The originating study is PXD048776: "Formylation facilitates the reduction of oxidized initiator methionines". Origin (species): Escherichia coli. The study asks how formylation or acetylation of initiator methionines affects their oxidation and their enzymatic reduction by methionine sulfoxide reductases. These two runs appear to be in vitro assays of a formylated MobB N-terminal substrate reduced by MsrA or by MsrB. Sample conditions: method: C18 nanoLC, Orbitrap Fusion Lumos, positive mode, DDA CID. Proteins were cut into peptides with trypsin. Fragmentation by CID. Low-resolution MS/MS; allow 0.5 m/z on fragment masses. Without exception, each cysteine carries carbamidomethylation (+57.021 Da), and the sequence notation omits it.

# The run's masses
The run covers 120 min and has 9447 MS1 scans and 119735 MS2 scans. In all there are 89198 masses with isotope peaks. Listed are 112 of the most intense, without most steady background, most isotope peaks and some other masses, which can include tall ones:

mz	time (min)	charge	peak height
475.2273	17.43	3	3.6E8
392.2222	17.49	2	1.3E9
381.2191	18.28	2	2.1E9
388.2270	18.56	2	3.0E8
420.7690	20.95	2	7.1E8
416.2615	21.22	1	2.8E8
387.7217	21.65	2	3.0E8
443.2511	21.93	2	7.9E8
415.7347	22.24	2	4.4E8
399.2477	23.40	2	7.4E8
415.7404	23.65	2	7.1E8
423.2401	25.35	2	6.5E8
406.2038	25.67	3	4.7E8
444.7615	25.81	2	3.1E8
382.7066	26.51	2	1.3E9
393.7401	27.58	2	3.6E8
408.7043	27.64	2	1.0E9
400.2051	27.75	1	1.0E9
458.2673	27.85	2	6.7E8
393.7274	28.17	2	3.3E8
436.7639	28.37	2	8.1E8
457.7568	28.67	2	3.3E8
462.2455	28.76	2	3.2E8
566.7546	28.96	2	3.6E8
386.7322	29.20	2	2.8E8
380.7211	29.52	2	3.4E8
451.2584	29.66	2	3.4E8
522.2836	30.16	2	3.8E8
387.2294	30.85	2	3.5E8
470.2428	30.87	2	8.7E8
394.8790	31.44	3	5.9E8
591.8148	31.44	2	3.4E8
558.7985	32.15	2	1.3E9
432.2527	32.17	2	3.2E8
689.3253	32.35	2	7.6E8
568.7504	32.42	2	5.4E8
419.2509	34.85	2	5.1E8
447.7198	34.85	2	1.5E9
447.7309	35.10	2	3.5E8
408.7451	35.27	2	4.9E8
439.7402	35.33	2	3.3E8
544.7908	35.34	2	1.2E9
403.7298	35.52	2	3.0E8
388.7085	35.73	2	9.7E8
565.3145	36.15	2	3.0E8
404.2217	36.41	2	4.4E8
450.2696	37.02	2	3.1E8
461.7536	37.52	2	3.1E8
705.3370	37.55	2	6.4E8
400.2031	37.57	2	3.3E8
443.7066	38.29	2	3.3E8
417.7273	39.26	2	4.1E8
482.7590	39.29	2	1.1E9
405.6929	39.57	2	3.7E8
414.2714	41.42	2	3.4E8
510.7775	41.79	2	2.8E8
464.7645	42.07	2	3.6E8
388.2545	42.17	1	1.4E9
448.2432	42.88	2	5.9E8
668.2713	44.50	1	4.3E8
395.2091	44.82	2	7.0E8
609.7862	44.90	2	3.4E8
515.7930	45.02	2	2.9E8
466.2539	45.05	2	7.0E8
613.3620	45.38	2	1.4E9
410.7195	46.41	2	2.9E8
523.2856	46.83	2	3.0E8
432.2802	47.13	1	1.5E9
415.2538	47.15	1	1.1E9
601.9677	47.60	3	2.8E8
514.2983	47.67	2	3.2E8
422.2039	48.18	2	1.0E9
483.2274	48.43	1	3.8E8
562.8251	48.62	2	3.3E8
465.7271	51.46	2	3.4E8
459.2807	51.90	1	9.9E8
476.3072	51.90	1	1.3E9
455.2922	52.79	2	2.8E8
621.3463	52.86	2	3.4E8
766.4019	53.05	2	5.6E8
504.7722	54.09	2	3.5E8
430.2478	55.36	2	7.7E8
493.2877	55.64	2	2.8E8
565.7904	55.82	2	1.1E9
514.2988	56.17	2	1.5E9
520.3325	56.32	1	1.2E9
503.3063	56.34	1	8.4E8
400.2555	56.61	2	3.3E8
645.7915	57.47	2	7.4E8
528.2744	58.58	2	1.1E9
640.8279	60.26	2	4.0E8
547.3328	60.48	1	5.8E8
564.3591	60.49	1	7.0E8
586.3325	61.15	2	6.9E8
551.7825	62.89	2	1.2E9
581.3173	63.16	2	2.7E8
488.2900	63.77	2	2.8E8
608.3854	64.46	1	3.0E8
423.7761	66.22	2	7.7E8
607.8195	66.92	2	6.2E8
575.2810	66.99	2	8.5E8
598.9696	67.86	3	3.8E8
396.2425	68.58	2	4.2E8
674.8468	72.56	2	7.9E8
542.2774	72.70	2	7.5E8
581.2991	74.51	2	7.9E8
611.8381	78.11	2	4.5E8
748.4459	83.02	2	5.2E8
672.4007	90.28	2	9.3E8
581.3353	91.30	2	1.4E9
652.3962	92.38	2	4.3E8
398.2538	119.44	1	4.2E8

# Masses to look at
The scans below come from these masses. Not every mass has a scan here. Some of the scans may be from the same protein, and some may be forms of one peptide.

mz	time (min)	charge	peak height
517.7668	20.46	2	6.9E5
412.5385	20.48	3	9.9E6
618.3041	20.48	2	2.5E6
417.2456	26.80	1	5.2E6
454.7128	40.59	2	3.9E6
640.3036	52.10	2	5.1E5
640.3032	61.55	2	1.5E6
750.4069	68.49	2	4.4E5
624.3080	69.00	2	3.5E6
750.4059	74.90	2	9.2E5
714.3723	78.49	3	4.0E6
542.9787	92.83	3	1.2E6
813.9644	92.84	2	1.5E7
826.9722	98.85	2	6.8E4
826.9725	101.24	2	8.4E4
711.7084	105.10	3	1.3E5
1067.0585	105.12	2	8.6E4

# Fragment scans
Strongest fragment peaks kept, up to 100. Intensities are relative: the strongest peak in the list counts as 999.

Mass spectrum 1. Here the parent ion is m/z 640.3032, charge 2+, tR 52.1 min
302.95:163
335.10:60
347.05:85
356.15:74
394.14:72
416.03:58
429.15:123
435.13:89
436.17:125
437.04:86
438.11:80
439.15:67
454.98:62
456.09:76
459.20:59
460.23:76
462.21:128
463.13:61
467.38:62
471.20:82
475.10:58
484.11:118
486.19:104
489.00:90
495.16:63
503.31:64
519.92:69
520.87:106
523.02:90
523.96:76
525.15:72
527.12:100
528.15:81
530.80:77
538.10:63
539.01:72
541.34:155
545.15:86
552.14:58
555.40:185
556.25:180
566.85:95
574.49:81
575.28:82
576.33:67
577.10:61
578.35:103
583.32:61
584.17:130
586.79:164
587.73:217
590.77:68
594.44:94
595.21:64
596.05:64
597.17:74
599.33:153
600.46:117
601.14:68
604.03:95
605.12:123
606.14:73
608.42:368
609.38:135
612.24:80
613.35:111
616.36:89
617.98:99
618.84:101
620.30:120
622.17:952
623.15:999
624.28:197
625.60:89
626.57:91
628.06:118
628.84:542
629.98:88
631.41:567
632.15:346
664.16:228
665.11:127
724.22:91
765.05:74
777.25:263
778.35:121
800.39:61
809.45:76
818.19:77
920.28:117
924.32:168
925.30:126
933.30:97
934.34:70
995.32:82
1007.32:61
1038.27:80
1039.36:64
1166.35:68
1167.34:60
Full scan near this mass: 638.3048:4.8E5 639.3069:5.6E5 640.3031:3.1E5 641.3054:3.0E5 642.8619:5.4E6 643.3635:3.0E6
Peak identities: 347.05: y_3+; 356.15: b_4+; 462.21: y_4+; 475.10: a_5+; 486.19: b_5-NH3+; 503.31: b_5+; 555.40: y_9++; 616.36: b_6+; 631.41: prec-H2O++; 632.15: prec-NH3++; 664.16: y_5+; 665.11: y_5+ iso1; 777.25: y_6+; 778.35: y_6+ iso1; 800.39: b_7-H2O+; 818.19: b_7+; 924.32: y_7+; 925.30: y_7+ iso1; 933.30: b_8+; 934.34: b_8+ iso1; 1038.27: y_8+; 1039.36: y_8+ iso1; 1166.35: y_10+; 1167.34: y_10+ iso1
Match: IGANM(ox)IW(ox)DAEK
Assignment confidence: 90%

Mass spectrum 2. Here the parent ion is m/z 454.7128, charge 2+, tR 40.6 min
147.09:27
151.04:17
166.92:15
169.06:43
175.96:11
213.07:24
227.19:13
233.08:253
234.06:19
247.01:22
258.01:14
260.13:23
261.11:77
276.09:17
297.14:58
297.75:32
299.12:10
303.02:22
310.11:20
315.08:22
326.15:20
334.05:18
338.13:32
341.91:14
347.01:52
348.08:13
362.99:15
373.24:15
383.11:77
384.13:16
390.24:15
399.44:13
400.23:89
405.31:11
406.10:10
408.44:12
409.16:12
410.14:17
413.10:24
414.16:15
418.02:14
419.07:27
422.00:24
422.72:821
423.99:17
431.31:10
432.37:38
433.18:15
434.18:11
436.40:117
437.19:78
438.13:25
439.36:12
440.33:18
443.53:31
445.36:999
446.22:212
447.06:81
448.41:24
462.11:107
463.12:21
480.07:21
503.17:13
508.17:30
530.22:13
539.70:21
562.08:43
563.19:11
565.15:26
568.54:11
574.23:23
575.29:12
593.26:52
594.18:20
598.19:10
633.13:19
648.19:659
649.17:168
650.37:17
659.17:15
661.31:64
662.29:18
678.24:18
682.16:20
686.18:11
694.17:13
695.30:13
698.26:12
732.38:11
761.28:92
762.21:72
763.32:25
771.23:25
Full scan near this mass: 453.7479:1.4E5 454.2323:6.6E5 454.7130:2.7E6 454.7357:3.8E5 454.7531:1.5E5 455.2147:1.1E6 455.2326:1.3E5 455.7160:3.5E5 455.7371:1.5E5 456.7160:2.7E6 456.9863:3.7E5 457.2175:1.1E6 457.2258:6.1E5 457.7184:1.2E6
Relative to scan 1, this peptide measures about 371.18 Da lighter. The peaks in common include that scan's y_3+ and y_4+. Shifted by that mass: scan 1's b_7+ to 447.06 (b_3+ here), b_8+ to 562.08 (b_4+ here).
Peak identities: 147.09: y_1+; 233.08: a_2+; 261.11: b_2+; 347.01: y_3+; 419.07: a_3+; 445.36: prec-H2O++; 447.06: b_3+; 462.11: y_4+; 463.12: y_4+ iso1; 562.08: b_4+; 563.19: b_4+ iso1; 648.19: y_5+; 649.17: y_5+ iso1; 761.28: y_6+
Match: M(ox)IWDAEK
Assignment confidence: 99%

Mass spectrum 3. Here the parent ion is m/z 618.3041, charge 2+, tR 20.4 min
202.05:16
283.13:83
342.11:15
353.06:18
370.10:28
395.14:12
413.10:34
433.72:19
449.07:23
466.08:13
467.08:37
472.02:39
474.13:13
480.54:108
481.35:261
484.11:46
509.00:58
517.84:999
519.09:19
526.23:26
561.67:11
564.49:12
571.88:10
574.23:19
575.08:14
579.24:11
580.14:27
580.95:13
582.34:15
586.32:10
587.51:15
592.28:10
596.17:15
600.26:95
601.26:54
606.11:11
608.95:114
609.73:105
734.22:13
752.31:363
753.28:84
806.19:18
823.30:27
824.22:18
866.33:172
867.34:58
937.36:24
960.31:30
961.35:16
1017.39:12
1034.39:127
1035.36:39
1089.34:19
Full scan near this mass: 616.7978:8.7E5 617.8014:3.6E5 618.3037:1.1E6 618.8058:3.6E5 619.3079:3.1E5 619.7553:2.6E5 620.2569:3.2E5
Peak identities: 370.10: b_4+; 413.10: y_3+; 467.08: b_5-NH3+; 480.54: b_9++; 484.11: b_5+; 517.84: y_9++; 526.23: y_4+; 608.95: prec-H2O++; 752.31: y_6+; 753.28: y_6+ iso1; 823.30: b_8+; 824.22: b_8+ iso1; 866.33: y_7+; 867.34: y_7+ iso1; 937.36: y_8+; 960.31: b_9+; 961.35: b_9+ iso1; 1034.39: y_9+; 1035.36: y_9+ iso1
Match: SNPANPEIHEK
Assignment confidence: 99%

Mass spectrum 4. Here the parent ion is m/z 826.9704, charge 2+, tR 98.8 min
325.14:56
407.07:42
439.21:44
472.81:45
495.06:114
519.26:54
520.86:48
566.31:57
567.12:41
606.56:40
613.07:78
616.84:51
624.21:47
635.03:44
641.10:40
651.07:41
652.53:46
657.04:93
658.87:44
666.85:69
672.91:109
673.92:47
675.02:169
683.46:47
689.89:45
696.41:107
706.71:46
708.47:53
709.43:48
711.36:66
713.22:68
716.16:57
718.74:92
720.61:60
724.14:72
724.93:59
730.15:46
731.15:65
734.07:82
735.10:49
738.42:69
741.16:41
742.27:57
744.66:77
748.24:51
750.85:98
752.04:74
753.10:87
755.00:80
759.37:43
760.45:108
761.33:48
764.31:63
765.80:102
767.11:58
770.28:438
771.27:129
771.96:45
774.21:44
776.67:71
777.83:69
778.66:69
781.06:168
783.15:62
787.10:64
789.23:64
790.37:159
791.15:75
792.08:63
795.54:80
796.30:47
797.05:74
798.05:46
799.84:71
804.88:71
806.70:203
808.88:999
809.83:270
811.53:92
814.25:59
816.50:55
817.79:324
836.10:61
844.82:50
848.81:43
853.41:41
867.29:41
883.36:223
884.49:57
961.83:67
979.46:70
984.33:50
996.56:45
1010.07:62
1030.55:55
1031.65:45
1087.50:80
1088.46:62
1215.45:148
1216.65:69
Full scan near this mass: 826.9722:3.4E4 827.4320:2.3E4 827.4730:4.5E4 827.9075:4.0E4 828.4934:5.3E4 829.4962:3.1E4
Peak identities: 325.14: b_3+; 495.06: b_5+; 770.28: y_7+ or b_8+; 817.79: prec-H2O++; 883.36: y_8+ or b_9+; 1030.55: y_9+; 1031.65: y_9+ iso1; 1087.50: y_10+; 1088.46: y_10+ iso1; 1215.45: y_12+; 1216.65: y_12+ iso1
Match: (+26)-IQGIGAGFIPANLDLK
Assignment confidence: 85%

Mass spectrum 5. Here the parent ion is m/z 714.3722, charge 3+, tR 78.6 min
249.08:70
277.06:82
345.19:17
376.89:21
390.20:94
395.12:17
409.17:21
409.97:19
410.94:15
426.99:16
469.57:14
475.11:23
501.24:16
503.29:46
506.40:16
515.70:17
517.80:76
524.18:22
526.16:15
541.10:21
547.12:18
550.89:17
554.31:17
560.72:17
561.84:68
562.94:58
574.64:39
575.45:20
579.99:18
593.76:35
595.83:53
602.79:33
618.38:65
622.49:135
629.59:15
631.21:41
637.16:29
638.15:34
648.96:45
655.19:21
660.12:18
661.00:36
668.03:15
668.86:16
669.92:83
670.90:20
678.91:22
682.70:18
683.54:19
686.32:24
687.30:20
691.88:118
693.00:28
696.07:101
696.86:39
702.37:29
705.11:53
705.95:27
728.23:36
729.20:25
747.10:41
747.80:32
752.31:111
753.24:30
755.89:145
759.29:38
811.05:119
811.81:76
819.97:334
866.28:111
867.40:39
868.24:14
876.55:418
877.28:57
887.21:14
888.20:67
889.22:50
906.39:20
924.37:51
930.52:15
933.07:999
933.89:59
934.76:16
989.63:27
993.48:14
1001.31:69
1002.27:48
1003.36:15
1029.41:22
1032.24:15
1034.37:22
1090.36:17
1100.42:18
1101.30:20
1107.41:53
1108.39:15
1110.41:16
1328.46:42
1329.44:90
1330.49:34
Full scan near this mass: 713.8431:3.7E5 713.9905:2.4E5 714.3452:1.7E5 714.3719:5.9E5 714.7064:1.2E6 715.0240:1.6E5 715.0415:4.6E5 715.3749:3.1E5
Against scan 3, the neutral mass is about 905.50 Da heavier. Shared peaks include that scan's y_6+, y_7+, y_9+ and y_9++.
Peak identities: 249.08: a_2+; 277.06: b_2+; 390.20: b_3+; 503.29: b_4+; 517.80: y_9++; 574.64: y_10++; 602.79: b_10++; 618.38: y_11++; 622.49: y_16+++; 631.21: b_5+; 637.16: y_5-H2O+; 655.19: y_5+; 691.88: y_12++; 752.31: y_6+; 753.24: y_6+ iso1; 755.89: y_13++; 759.29: b_6+; 811.05: y_14-H2O++; 819.97: y_14++; 866.28: y_7+; 867.40: y_7+ iso1; 876.55: y_15++; 933.07: y_16++; 1034.37: y_9+; 1107.41: b_9+; 1108.39: b_9+ iso1
Match: YLLLQQFSNPANPEIHEK
Assignment confidence: 99%

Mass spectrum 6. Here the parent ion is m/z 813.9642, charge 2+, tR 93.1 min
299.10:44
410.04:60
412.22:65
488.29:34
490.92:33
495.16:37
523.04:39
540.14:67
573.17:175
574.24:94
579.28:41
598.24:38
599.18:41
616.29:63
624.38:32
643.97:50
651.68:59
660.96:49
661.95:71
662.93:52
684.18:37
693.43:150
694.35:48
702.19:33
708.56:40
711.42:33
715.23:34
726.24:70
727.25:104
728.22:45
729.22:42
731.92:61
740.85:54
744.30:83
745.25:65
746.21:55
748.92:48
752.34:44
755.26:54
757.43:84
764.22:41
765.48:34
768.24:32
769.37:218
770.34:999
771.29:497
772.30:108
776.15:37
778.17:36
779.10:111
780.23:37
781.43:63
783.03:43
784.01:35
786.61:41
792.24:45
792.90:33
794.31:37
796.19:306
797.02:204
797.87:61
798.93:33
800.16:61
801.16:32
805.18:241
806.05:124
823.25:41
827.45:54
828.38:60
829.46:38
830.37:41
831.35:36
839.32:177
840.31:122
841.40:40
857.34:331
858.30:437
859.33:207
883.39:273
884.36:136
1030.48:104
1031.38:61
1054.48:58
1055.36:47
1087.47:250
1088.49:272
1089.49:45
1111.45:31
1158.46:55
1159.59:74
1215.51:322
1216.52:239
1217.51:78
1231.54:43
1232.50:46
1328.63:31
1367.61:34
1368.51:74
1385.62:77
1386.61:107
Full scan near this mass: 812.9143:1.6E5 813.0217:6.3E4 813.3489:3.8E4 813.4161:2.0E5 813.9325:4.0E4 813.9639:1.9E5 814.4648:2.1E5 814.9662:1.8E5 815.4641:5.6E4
Relative to scan 4, the neutral mass is about 26.01 Da lighter. The peaks in common include that scan's y_9+, y_10+ and y_12+. Shifted by that mass: that scan's b_3+ to 299.10.
Peak identities: 299.10: b_3+; 412.22: b_4+; 488.29: y_4+; 540.14: b_6+; 579.28: b_7-H2O+; 693.43: y_14++; 726.24: b_8-H2O+; 727.25: b_8-NH3+; 728.22: b_8-NH3+ iso1; 744.30: b_8+; 752.34: y_7-H2O+; 757.43: y_15++; 770.34: y_7+; 771.29: y_7+ iso1; 839.32: b_9-H2O+; 857.34: b_9+; 883.39: y_8+; 884.36: y_8+ iso1; 1030.48: y_9+; 1031.38: y_9+ iso1; 1087.47: y_10+; 1158.46: y_11+; 1215.51: y_12+; 1216.52: y_12+ iso1; 1328.63: y_13+; 1385.62: y_14+
Match: IQGIGAGFIPANLDLK
Assignment confidence: 99%

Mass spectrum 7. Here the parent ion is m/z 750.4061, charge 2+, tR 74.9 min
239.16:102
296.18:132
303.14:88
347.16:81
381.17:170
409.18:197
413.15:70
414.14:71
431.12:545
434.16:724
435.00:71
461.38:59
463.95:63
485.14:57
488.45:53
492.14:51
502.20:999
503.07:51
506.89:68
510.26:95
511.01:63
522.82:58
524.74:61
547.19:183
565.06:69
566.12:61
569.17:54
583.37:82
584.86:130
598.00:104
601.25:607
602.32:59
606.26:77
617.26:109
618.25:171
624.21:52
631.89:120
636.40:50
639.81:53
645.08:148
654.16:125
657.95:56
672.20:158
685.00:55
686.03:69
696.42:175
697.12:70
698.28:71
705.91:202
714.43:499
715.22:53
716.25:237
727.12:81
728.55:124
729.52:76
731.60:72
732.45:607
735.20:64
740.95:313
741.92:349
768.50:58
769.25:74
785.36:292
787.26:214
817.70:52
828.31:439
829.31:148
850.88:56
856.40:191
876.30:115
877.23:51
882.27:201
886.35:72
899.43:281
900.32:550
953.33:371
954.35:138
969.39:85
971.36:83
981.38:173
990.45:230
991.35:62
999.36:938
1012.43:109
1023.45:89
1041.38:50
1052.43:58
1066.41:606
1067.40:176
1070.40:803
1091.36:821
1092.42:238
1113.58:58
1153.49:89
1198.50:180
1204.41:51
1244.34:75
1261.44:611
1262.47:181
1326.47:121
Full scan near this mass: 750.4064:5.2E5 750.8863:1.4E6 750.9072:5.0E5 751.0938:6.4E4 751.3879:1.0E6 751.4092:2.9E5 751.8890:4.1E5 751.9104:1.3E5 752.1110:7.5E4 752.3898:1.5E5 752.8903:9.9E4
Peak identities: 239.16: b_2+; 296.18: b_3+; 347.16: y_3+; 381.17: a_4+; 409.18: b_4+; 434.16: y_4+; 435.00: y_4+ iso1; 492.14: b_5-H2O+; 510.26: b_5+; 547.19: y_5+; 606.26: b_6-H2O+; 618.25: y_6+; 624.21: b_6+; 735.20: b_7-H2O+; 740.95: prec-H2O++; 876.30: y_8+; 877.23: y_8+ iso1; 882.27: b_8+; 953.33: b_9+; 954.35: b_9+ iso1; 990.45: y_9+; 991.35: y_9+ iso1; 1066.41: b_10+; 1067.40: b_10+ iso1; 1091.36: y_10+; 1092.42: y_10+ iso1; 1153.49: b_11+; 1204.41: y_11+; 1261.44: y_12+; 1262.47: y_12+ iso1
Match: (+26)-VIGITNEEAISTAR
Assignment confidence: 90%

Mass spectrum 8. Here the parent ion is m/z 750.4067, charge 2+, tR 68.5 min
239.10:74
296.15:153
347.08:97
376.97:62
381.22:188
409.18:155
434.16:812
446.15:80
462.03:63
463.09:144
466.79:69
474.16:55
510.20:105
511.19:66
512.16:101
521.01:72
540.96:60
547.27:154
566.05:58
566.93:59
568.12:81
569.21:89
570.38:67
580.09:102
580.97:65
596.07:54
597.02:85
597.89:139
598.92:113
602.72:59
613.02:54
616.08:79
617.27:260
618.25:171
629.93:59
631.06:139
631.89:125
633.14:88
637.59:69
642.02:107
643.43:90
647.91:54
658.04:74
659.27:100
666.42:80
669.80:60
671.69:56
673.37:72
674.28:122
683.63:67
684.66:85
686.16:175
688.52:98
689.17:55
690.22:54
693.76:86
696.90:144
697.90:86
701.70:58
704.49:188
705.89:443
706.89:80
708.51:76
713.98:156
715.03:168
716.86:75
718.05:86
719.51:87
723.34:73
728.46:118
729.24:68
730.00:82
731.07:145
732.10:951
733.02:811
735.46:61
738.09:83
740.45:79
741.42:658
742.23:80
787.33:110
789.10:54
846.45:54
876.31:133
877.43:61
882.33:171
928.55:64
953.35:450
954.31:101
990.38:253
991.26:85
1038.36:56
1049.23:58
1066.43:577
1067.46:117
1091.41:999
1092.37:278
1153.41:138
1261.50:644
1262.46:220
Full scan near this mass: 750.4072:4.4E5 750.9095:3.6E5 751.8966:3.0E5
The same precursor as scan 7, but 6 min earlier. Recurring here: that scan's y_3+, y_4+, y_5+, y_6+, y_8+, y_9+, y_10+ and y_12+.
Peak identities: 239.10: b_2+; 296.15: b_3+; 347.08: y_3+; 381.22: a_4+; 409.18: b_4+; 434.16: y_4+; 510.20: b_5+; 547.27: y_5+; 602.72: y_11++; 618.25: y_6+; 741.42: prec-H2O++; 876.31: y_8+; 877.43: y_8+ iso1; 882.33: b_8+; 953.35: b_9+; 954.31: b_9+ iso1; 990.38: y_9+; 991.26: y_9+ iso1; 1066.43: b_10+; 1067.46: b_10+ iso1; 1091.41: y_10+; 1092.37: y_10+ iso1; 1153.41: b_11+; 1261.50: y_12+; 1262.46: y_12+ iso1
Match: (+26)-VIGITNEEAISTAR
Assignment confidence: 90%

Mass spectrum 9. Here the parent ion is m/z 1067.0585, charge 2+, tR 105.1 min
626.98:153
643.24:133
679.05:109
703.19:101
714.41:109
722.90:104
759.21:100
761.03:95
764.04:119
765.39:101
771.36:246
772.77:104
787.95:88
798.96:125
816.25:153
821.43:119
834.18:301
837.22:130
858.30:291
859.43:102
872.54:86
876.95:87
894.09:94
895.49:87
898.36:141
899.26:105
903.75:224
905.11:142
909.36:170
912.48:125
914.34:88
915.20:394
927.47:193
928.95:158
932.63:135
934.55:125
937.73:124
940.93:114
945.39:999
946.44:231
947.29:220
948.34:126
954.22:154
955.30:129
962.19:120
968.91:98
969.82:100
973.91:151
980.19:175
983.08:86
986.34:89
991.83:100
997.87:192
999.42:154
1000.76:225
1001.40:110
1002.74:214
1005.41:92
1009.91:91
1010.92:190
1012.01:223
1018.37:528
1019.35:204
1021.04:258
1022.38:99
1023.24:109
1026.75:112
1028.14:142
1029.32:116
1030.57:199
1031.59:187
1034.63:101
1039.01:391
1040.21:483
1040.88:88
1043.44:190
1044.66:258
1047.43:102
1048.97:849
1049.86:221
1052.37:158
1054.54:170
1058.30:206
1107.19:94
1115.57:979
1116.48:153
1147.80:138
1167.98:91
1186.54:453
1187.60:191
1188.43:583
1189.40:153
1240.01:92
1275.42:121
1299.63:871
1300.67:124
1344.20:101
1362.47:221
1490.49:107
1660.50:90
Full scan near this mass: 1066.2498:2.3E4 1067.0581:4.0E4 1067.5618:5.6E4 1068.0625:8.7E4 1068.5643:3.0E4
Peak identities: 643.24: y_7+; 703.19: b_6-H2O+; 714.41: y_8+; 771.36: y_9+; 816.25: b_7-H2O+; 834.18: b_7+; 858.30: y_10+; 859.43: y_10+ iso1; 945.39: y_11+; 946.44: y_11+ iso1; 947.29: b_8+; 948.34: b_8+ iso1; 1018.37: b_9+; 1019.35: b_9+ iso1; 1115.57: y_13+; 1116.48: y_13+ iso1; 1186.54: y_14+; 1187.60: y_14+ iso1; 1188.43: b_11+; 1189.40: b_11+ iso1; 1275.42: b_12+; 1299.63: y_15+; 1300.67: y_15+ iso1; 1362.47: b_13+; 1490.49: b_15+
Match: LM(diox)EEEGILAGISSGAAVAAALK
Assignment confidence: 85%

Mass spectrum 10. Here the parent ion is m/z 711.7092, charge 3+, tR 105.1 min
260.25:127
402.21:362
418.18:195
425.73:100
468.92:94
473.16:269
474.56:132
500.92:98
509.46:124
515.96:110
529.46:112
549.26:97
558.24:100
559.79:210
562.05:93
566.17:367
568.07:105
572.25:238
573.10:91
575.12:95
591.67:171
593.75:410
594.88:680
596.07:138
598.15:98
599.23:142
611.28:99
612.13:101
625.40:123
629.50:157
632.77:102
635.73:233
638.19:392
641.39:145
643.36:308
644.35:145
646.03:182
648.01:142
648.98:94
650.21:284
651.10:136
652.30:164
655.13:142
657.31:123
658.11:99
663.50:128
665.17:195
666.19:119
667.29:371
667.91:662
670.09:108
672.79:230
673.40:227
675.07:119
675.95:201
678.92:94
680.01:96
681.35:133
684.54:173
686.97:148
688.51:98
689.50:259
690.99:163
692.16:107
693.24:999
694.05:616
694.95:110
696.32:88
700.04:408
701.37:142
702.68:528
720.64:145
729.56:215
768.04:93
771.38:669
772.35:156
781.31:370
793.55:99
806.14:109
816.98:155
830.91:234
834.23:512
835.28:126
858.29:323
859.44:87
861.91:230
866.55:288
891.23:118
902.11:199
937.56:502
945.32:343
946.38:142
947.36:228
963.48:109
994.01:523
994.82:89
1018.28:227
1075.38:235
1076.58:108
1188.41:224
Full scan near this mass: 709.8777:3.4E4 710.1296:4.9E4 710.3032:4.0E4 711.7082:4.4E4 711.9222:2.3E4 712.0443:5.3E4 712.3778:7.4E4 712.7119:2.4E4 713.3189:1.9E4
Same neutral mass as scan 9, at another charge and at about the same time. The peaks in common include scan 9's b_7+, b_8+, b_9+, b_11+, y_7+, y_9+, y_10+ and y_11+.
Peak identities: 402.21: y_4+; 473.16: y_5+; 558.24: y_13++; 572.25: y_6+; 573.10: y_6+ iso1; 593.75: y_14++; 594.88: b_11++; 638.19: b_12++; 643.36: y_7+; 644.35: y_7+ iso1; 650.21: y_15++; 696.32: y_8-H2O+; 771.38: y_9+; 772.35: y_9+ iso1; 781.31: b_16++; 830.91: b_17++; 834.23: b_7+; 835.28: b_7+ iso1; 858.29: y_10+; 859.44: y_10+ iso1; 866.55: b_18++; 902.11: b_19++; 937.56: b_20++; 945.32: y_11+; 946.38: y_11+ iso1; 947.36: b_8+; 994.01: b_21++; 1018.28: b_9+; 1075.38: b_10+; 1188.41: b_11+
Match: LM(diox)EEEGILAGISSGAAVAAALK
Assignment confidence: 80%

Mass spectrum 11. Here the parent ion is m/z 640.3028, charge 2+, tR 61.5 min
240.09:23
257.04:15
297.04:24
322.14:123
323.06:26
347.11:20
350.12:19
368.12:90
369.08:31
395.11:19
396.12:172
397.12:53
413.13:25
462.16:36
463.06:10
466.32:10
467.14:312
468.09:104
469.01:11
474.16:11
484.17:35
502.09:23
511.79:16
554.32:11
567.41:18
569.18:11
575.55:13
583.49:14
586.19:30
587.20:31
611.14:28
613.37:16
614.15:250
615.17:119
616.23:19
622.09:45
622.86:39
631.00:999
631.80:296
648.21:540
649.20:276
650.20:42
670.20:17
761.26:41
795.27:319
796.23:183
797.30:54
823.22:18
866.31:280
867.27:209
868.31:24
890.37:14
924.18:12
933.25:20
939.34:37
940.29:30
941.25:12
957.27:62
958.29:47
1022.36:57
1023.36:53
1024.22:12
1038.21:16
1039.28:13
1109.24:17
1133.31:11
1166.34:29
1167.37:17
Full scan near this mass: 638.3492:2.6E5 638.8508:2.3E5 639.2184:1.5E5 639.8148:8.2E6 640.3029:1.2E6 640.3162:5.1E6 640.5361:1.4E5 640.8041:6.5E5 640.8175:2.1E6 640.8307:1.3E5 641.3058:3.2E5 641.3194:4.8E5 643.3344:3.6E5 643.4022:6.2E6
Same precursor as scan 1, but 9 min later. A modification may sit on another residue here, which would move the fragments between the two sites. Recurring here: that scan's b_8+, y_3+, y_4+ and y_10+.
Peak identities: 347.11: y_3+; 462.16: y_4+; 463.06: y_4+ iso1; 502.09: b_5-NH3+; 614.15: b_6-H2O+; 615.17: b_6-H2O+ iso1; 631.00: prec-H2O++; 648.21: y_5+; 649.20: y_5+ iso1; 761.26: y_6+; 933.25: b_8+; 1166.34: y_10+; 1167.37: y_10+ iso1
Match: IGANM(diox)IWDAEK
Assignment confidence: 90%

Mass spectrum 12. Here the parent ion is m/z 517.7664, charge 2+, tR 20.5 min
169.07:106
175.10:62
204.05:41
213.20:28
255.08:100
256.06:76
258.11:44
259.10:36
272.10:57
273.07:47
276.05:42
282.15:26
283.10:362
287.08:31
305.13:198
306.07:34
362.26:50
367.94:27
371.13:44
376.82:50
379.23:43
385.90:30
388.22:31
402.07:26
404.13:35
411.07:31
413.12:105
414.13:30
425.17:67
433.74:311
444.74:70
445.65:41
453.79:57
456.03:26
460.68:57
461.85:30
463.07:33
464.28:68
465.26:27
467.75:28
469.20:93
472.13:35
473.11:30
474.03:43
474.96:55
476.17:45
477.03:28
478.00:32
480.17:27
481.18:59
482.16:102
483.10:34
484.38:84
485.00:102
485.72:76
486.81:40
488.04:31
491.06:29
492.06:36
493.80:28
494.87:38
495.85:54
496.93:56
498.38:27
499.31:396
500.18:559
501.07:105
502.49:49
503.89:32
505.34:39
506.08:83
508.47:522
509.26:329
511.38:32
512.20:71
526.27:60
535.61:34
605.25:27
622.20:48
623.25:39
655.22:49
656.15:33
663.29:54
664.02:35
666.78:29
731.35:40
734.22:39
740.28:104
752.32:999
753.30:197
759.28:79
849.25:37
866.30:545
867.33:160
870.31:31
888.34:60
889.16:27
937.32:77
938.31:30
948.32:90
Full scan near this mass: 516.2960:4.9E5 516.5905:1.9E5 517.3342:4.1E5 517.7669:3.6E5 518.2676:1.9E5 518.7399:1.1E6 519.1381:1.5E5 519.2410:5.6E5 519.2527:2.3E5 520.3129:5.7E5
Compared with scan 3, this peptide measures about 201.08 Da lighter. The two peak together, so the shorter may have broken off the longer in the ion source. Shared peaks include scan 3's y_3+, y_4+, y_6+, y_7+ and y_8+. Moved by the same mass: scan 3's b_4+ to 169.07 (b_2+ here), b_5+ to 283.10 (b_3+ here), b_8+ to 622.20 (b_6+ here), b_9+ to 759.28 (b_7+ here).
Peak identities: 169.07: b_2+; 255.08: a_3+; 258.11: y_2-H2O+; 276.05: y_2+; 283.10: b_3+; 413.12: y_3+; 414.13: y_3+ iso1; 433.74: y_7++; 469.20: y_8++; 508.47: prec-H2O++; 526.27: y_4+; 605.25: b_6-NH3+; 622.20: b_6+; 655.22: y_5+; 752.32: y_6+; 753.30: y_6+ iso1; 759.28: b_7+; 866.30: y_7+; 867.33: y_7+ iso1; 870.31: b_8-H2O+; 888.34: b_8+; 889.16: b_8+ iso1; 937.32: y_8+; 938.31: y_8+ iso1
Match: PANPEIHEK
Assignment confidence: 99%

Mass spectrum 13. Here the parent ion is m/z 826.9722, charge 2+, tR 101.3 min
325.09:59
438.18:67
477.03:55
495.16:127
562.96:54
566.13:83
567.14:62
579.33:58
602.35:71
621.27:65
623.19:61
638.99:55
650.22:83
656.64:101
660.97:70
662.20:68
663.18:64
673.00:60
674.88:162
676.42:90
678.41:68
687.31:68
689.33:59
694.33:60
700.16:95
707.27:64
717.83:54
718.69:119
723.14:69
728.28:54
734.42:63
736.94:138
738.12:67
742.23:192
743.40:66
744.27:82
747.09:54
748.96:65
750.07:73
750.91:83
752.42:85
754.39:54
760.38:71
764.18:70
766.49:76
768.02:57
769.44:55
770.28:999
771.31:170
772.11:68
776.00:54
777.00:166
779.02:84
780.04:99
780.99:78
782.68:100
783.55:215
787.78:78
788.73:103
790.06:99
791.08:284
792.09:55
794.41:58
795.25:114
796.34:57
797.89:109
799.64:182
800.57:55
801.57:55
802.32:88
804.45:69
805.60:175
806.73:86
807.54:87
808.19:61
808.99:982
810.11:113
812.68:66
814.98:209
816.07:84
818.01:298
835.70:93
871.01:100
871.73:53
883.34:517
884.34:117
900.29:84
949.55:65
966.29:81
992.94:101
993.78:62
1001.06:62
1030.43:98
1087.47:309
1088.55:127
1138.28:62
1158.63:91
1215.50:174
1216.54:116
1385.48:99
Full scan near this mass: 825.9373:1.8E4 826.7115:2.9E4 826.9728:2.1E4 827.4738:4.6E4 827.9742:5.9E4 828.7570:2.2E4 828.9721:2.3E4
The same precursor as scan 4, but 2 min later. Recurring here: scan 4's b_3+, b_5+, y_9+, y_10+ and y_12+.
Peak identities: 325.09: b_3+; 438.18: b_4+; 495.16: b_5+; 566.13: b_6+; 602.35: y_5+; 623.19: b_7+; 770.28: y_7+ or b_8+; 818.01: prec-H2O++; 883.34: y_8+; 884.34: y_8+ iso1; 1030.43: y_9+; 1087.47: y_10+; 1088.55: y_10+ iso1; 1158.63: y_11+; 1215.50: y_12+; 1216.54: y_12+ iso1
Match: (+26)-IQGIGAGFIPANLDLK
Assignment confidence: 90%

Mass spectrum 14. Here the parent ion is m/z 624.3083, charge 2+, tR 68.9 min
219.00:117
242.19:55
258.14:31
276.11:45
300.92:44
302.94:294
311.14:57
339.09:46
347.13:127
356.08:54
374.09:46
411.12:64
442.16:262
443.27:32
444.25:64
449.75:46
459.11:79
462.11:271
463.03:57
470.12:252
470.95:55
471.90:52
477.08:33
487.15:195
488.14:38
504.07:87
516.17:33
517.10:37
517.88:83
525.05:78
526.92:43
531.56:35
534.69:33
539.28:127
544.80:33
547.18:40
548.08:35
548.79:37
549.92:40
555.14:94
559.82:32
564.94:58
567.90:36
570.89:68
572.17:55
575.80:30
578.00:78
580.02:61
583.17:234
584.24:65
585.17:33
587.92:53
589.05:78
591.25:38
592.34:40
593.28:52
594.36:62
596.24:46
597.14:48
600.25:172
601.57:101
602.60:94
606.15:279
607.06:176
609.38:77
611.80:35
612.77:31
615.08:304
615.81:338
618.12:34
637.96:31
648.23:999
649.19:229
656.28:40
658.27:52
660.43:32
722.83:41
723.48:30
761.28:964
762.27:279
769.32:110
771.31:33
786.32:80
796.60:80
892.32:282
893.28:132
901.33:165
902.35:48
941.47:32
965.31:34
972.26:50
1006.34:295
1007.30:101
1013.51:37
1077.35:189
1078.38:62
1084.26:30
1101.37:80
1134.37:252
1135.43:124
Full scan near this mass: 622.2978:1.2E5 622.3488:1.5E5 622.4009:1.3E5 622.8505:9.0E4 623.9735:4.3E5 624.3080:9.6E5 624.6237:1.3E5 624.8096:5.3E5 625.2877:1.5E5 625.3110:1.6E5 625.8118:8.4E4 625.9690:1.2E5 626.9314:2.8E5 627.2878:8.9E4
Compared with scan 11, this peptide measures about 31.99 Da lighter. The peaks in common include scan 11's y_3+, y_4+, y_5+ and y_6+. Moved by the same mass: that scan's b_8+ to 901.33, y_10+ to 1134.37.
Peak identities: 242.19: b_3+; 258.14: y_2-H2O+; 276.11: y_2+; 339.09: b_4-NH3+; 347.13: y_3+; 356.08: b_4+; 459.11: a_5+; 462.11: y_4+; 463.03: y_4+ iso1; 470.12: b_5-NH3+; 470.95: b_5-NH3+ iso1; 487.15: b_5+; 488.14: b_5+ iso1; 539.28: y_9++; 583.17: b_6-NH3+; 584.24: b_6-NH3+ iso1; 600.25: b_6+; 615.08: prec-H2O++; 648.23: y_5+; 649.19: y_5+ iso1; 761.28: y_6+; 762.27: y_6+ iso1; 769.32: b_7-NH3+; 786.32: b_7+; 892.32: y_7+; 893.28: y_7+ iso1; 901.33: b_8+; 902.35: b_8+ iso1; 1006.34: y_8+; 1007.30: y_8+ iso1; 1077.35: y_9+; 1078.38: y_9+ iso1; 1101.37: b_10+; 1134.37: y_10+; 1135.43: y_10+ iso1
Match: IGANMIWDAEK
Assignment confidence: 99%

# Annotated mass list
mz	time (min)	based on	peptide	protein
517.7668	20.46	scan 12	PANPEIHEK	cysK
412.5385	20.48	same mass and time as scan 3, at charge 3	SNPANPEIHEK	cysK
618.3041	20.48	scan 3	SNPANPEIHEK	cysK
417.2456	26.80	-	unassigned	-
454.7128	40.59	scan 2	M(ox)IWDAEK	cysK
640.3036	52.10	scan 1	IGANM(ox)IW(ox)DAEK	cysK
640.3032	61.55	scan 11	IGANM(diox)IWDAEK	cysK
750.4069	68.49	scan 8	(+26)-VIGITNEEAISTAR	cysK
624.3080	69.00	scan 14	IGANMIWDAEK	cysK
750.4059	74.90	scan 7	(+26)-VIGITNEEAISTAR	cysK
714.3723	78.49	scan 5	YLLLQQFSNPANPEIHEK	cysK
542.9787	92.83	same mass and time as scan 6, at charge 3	IQGIGAGFIPANLDLK	cysK
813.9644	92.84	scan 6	IQGIGAGFIPANLDLK	cysK
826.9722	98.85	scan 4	(+26)-IQGIGAGFIPANLDLK	cysK
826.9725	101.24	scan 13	(+26)-IQGIGAGFIPANLDLK	cysK
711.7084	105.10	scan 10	LM(diox)EEEGILAGISSGAAVAAALK (uncertain)	cysK, if the peptide is right
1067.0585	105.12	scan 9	LM(diox)EEEGILAGISSGAAVAAALK	cysK

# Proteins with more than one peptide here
- Scans 1, 2, 3, 4, 5, 6, 7, 8, 9, 11, 12, 13 and 14: 8 peptides of Cysteine synthase A (cysK, P0ABK6). These scans cover residues 45-55, 138-155, 227-242, 247-260 and 262-283 of its 323 residues. Scan 10 may belong here too.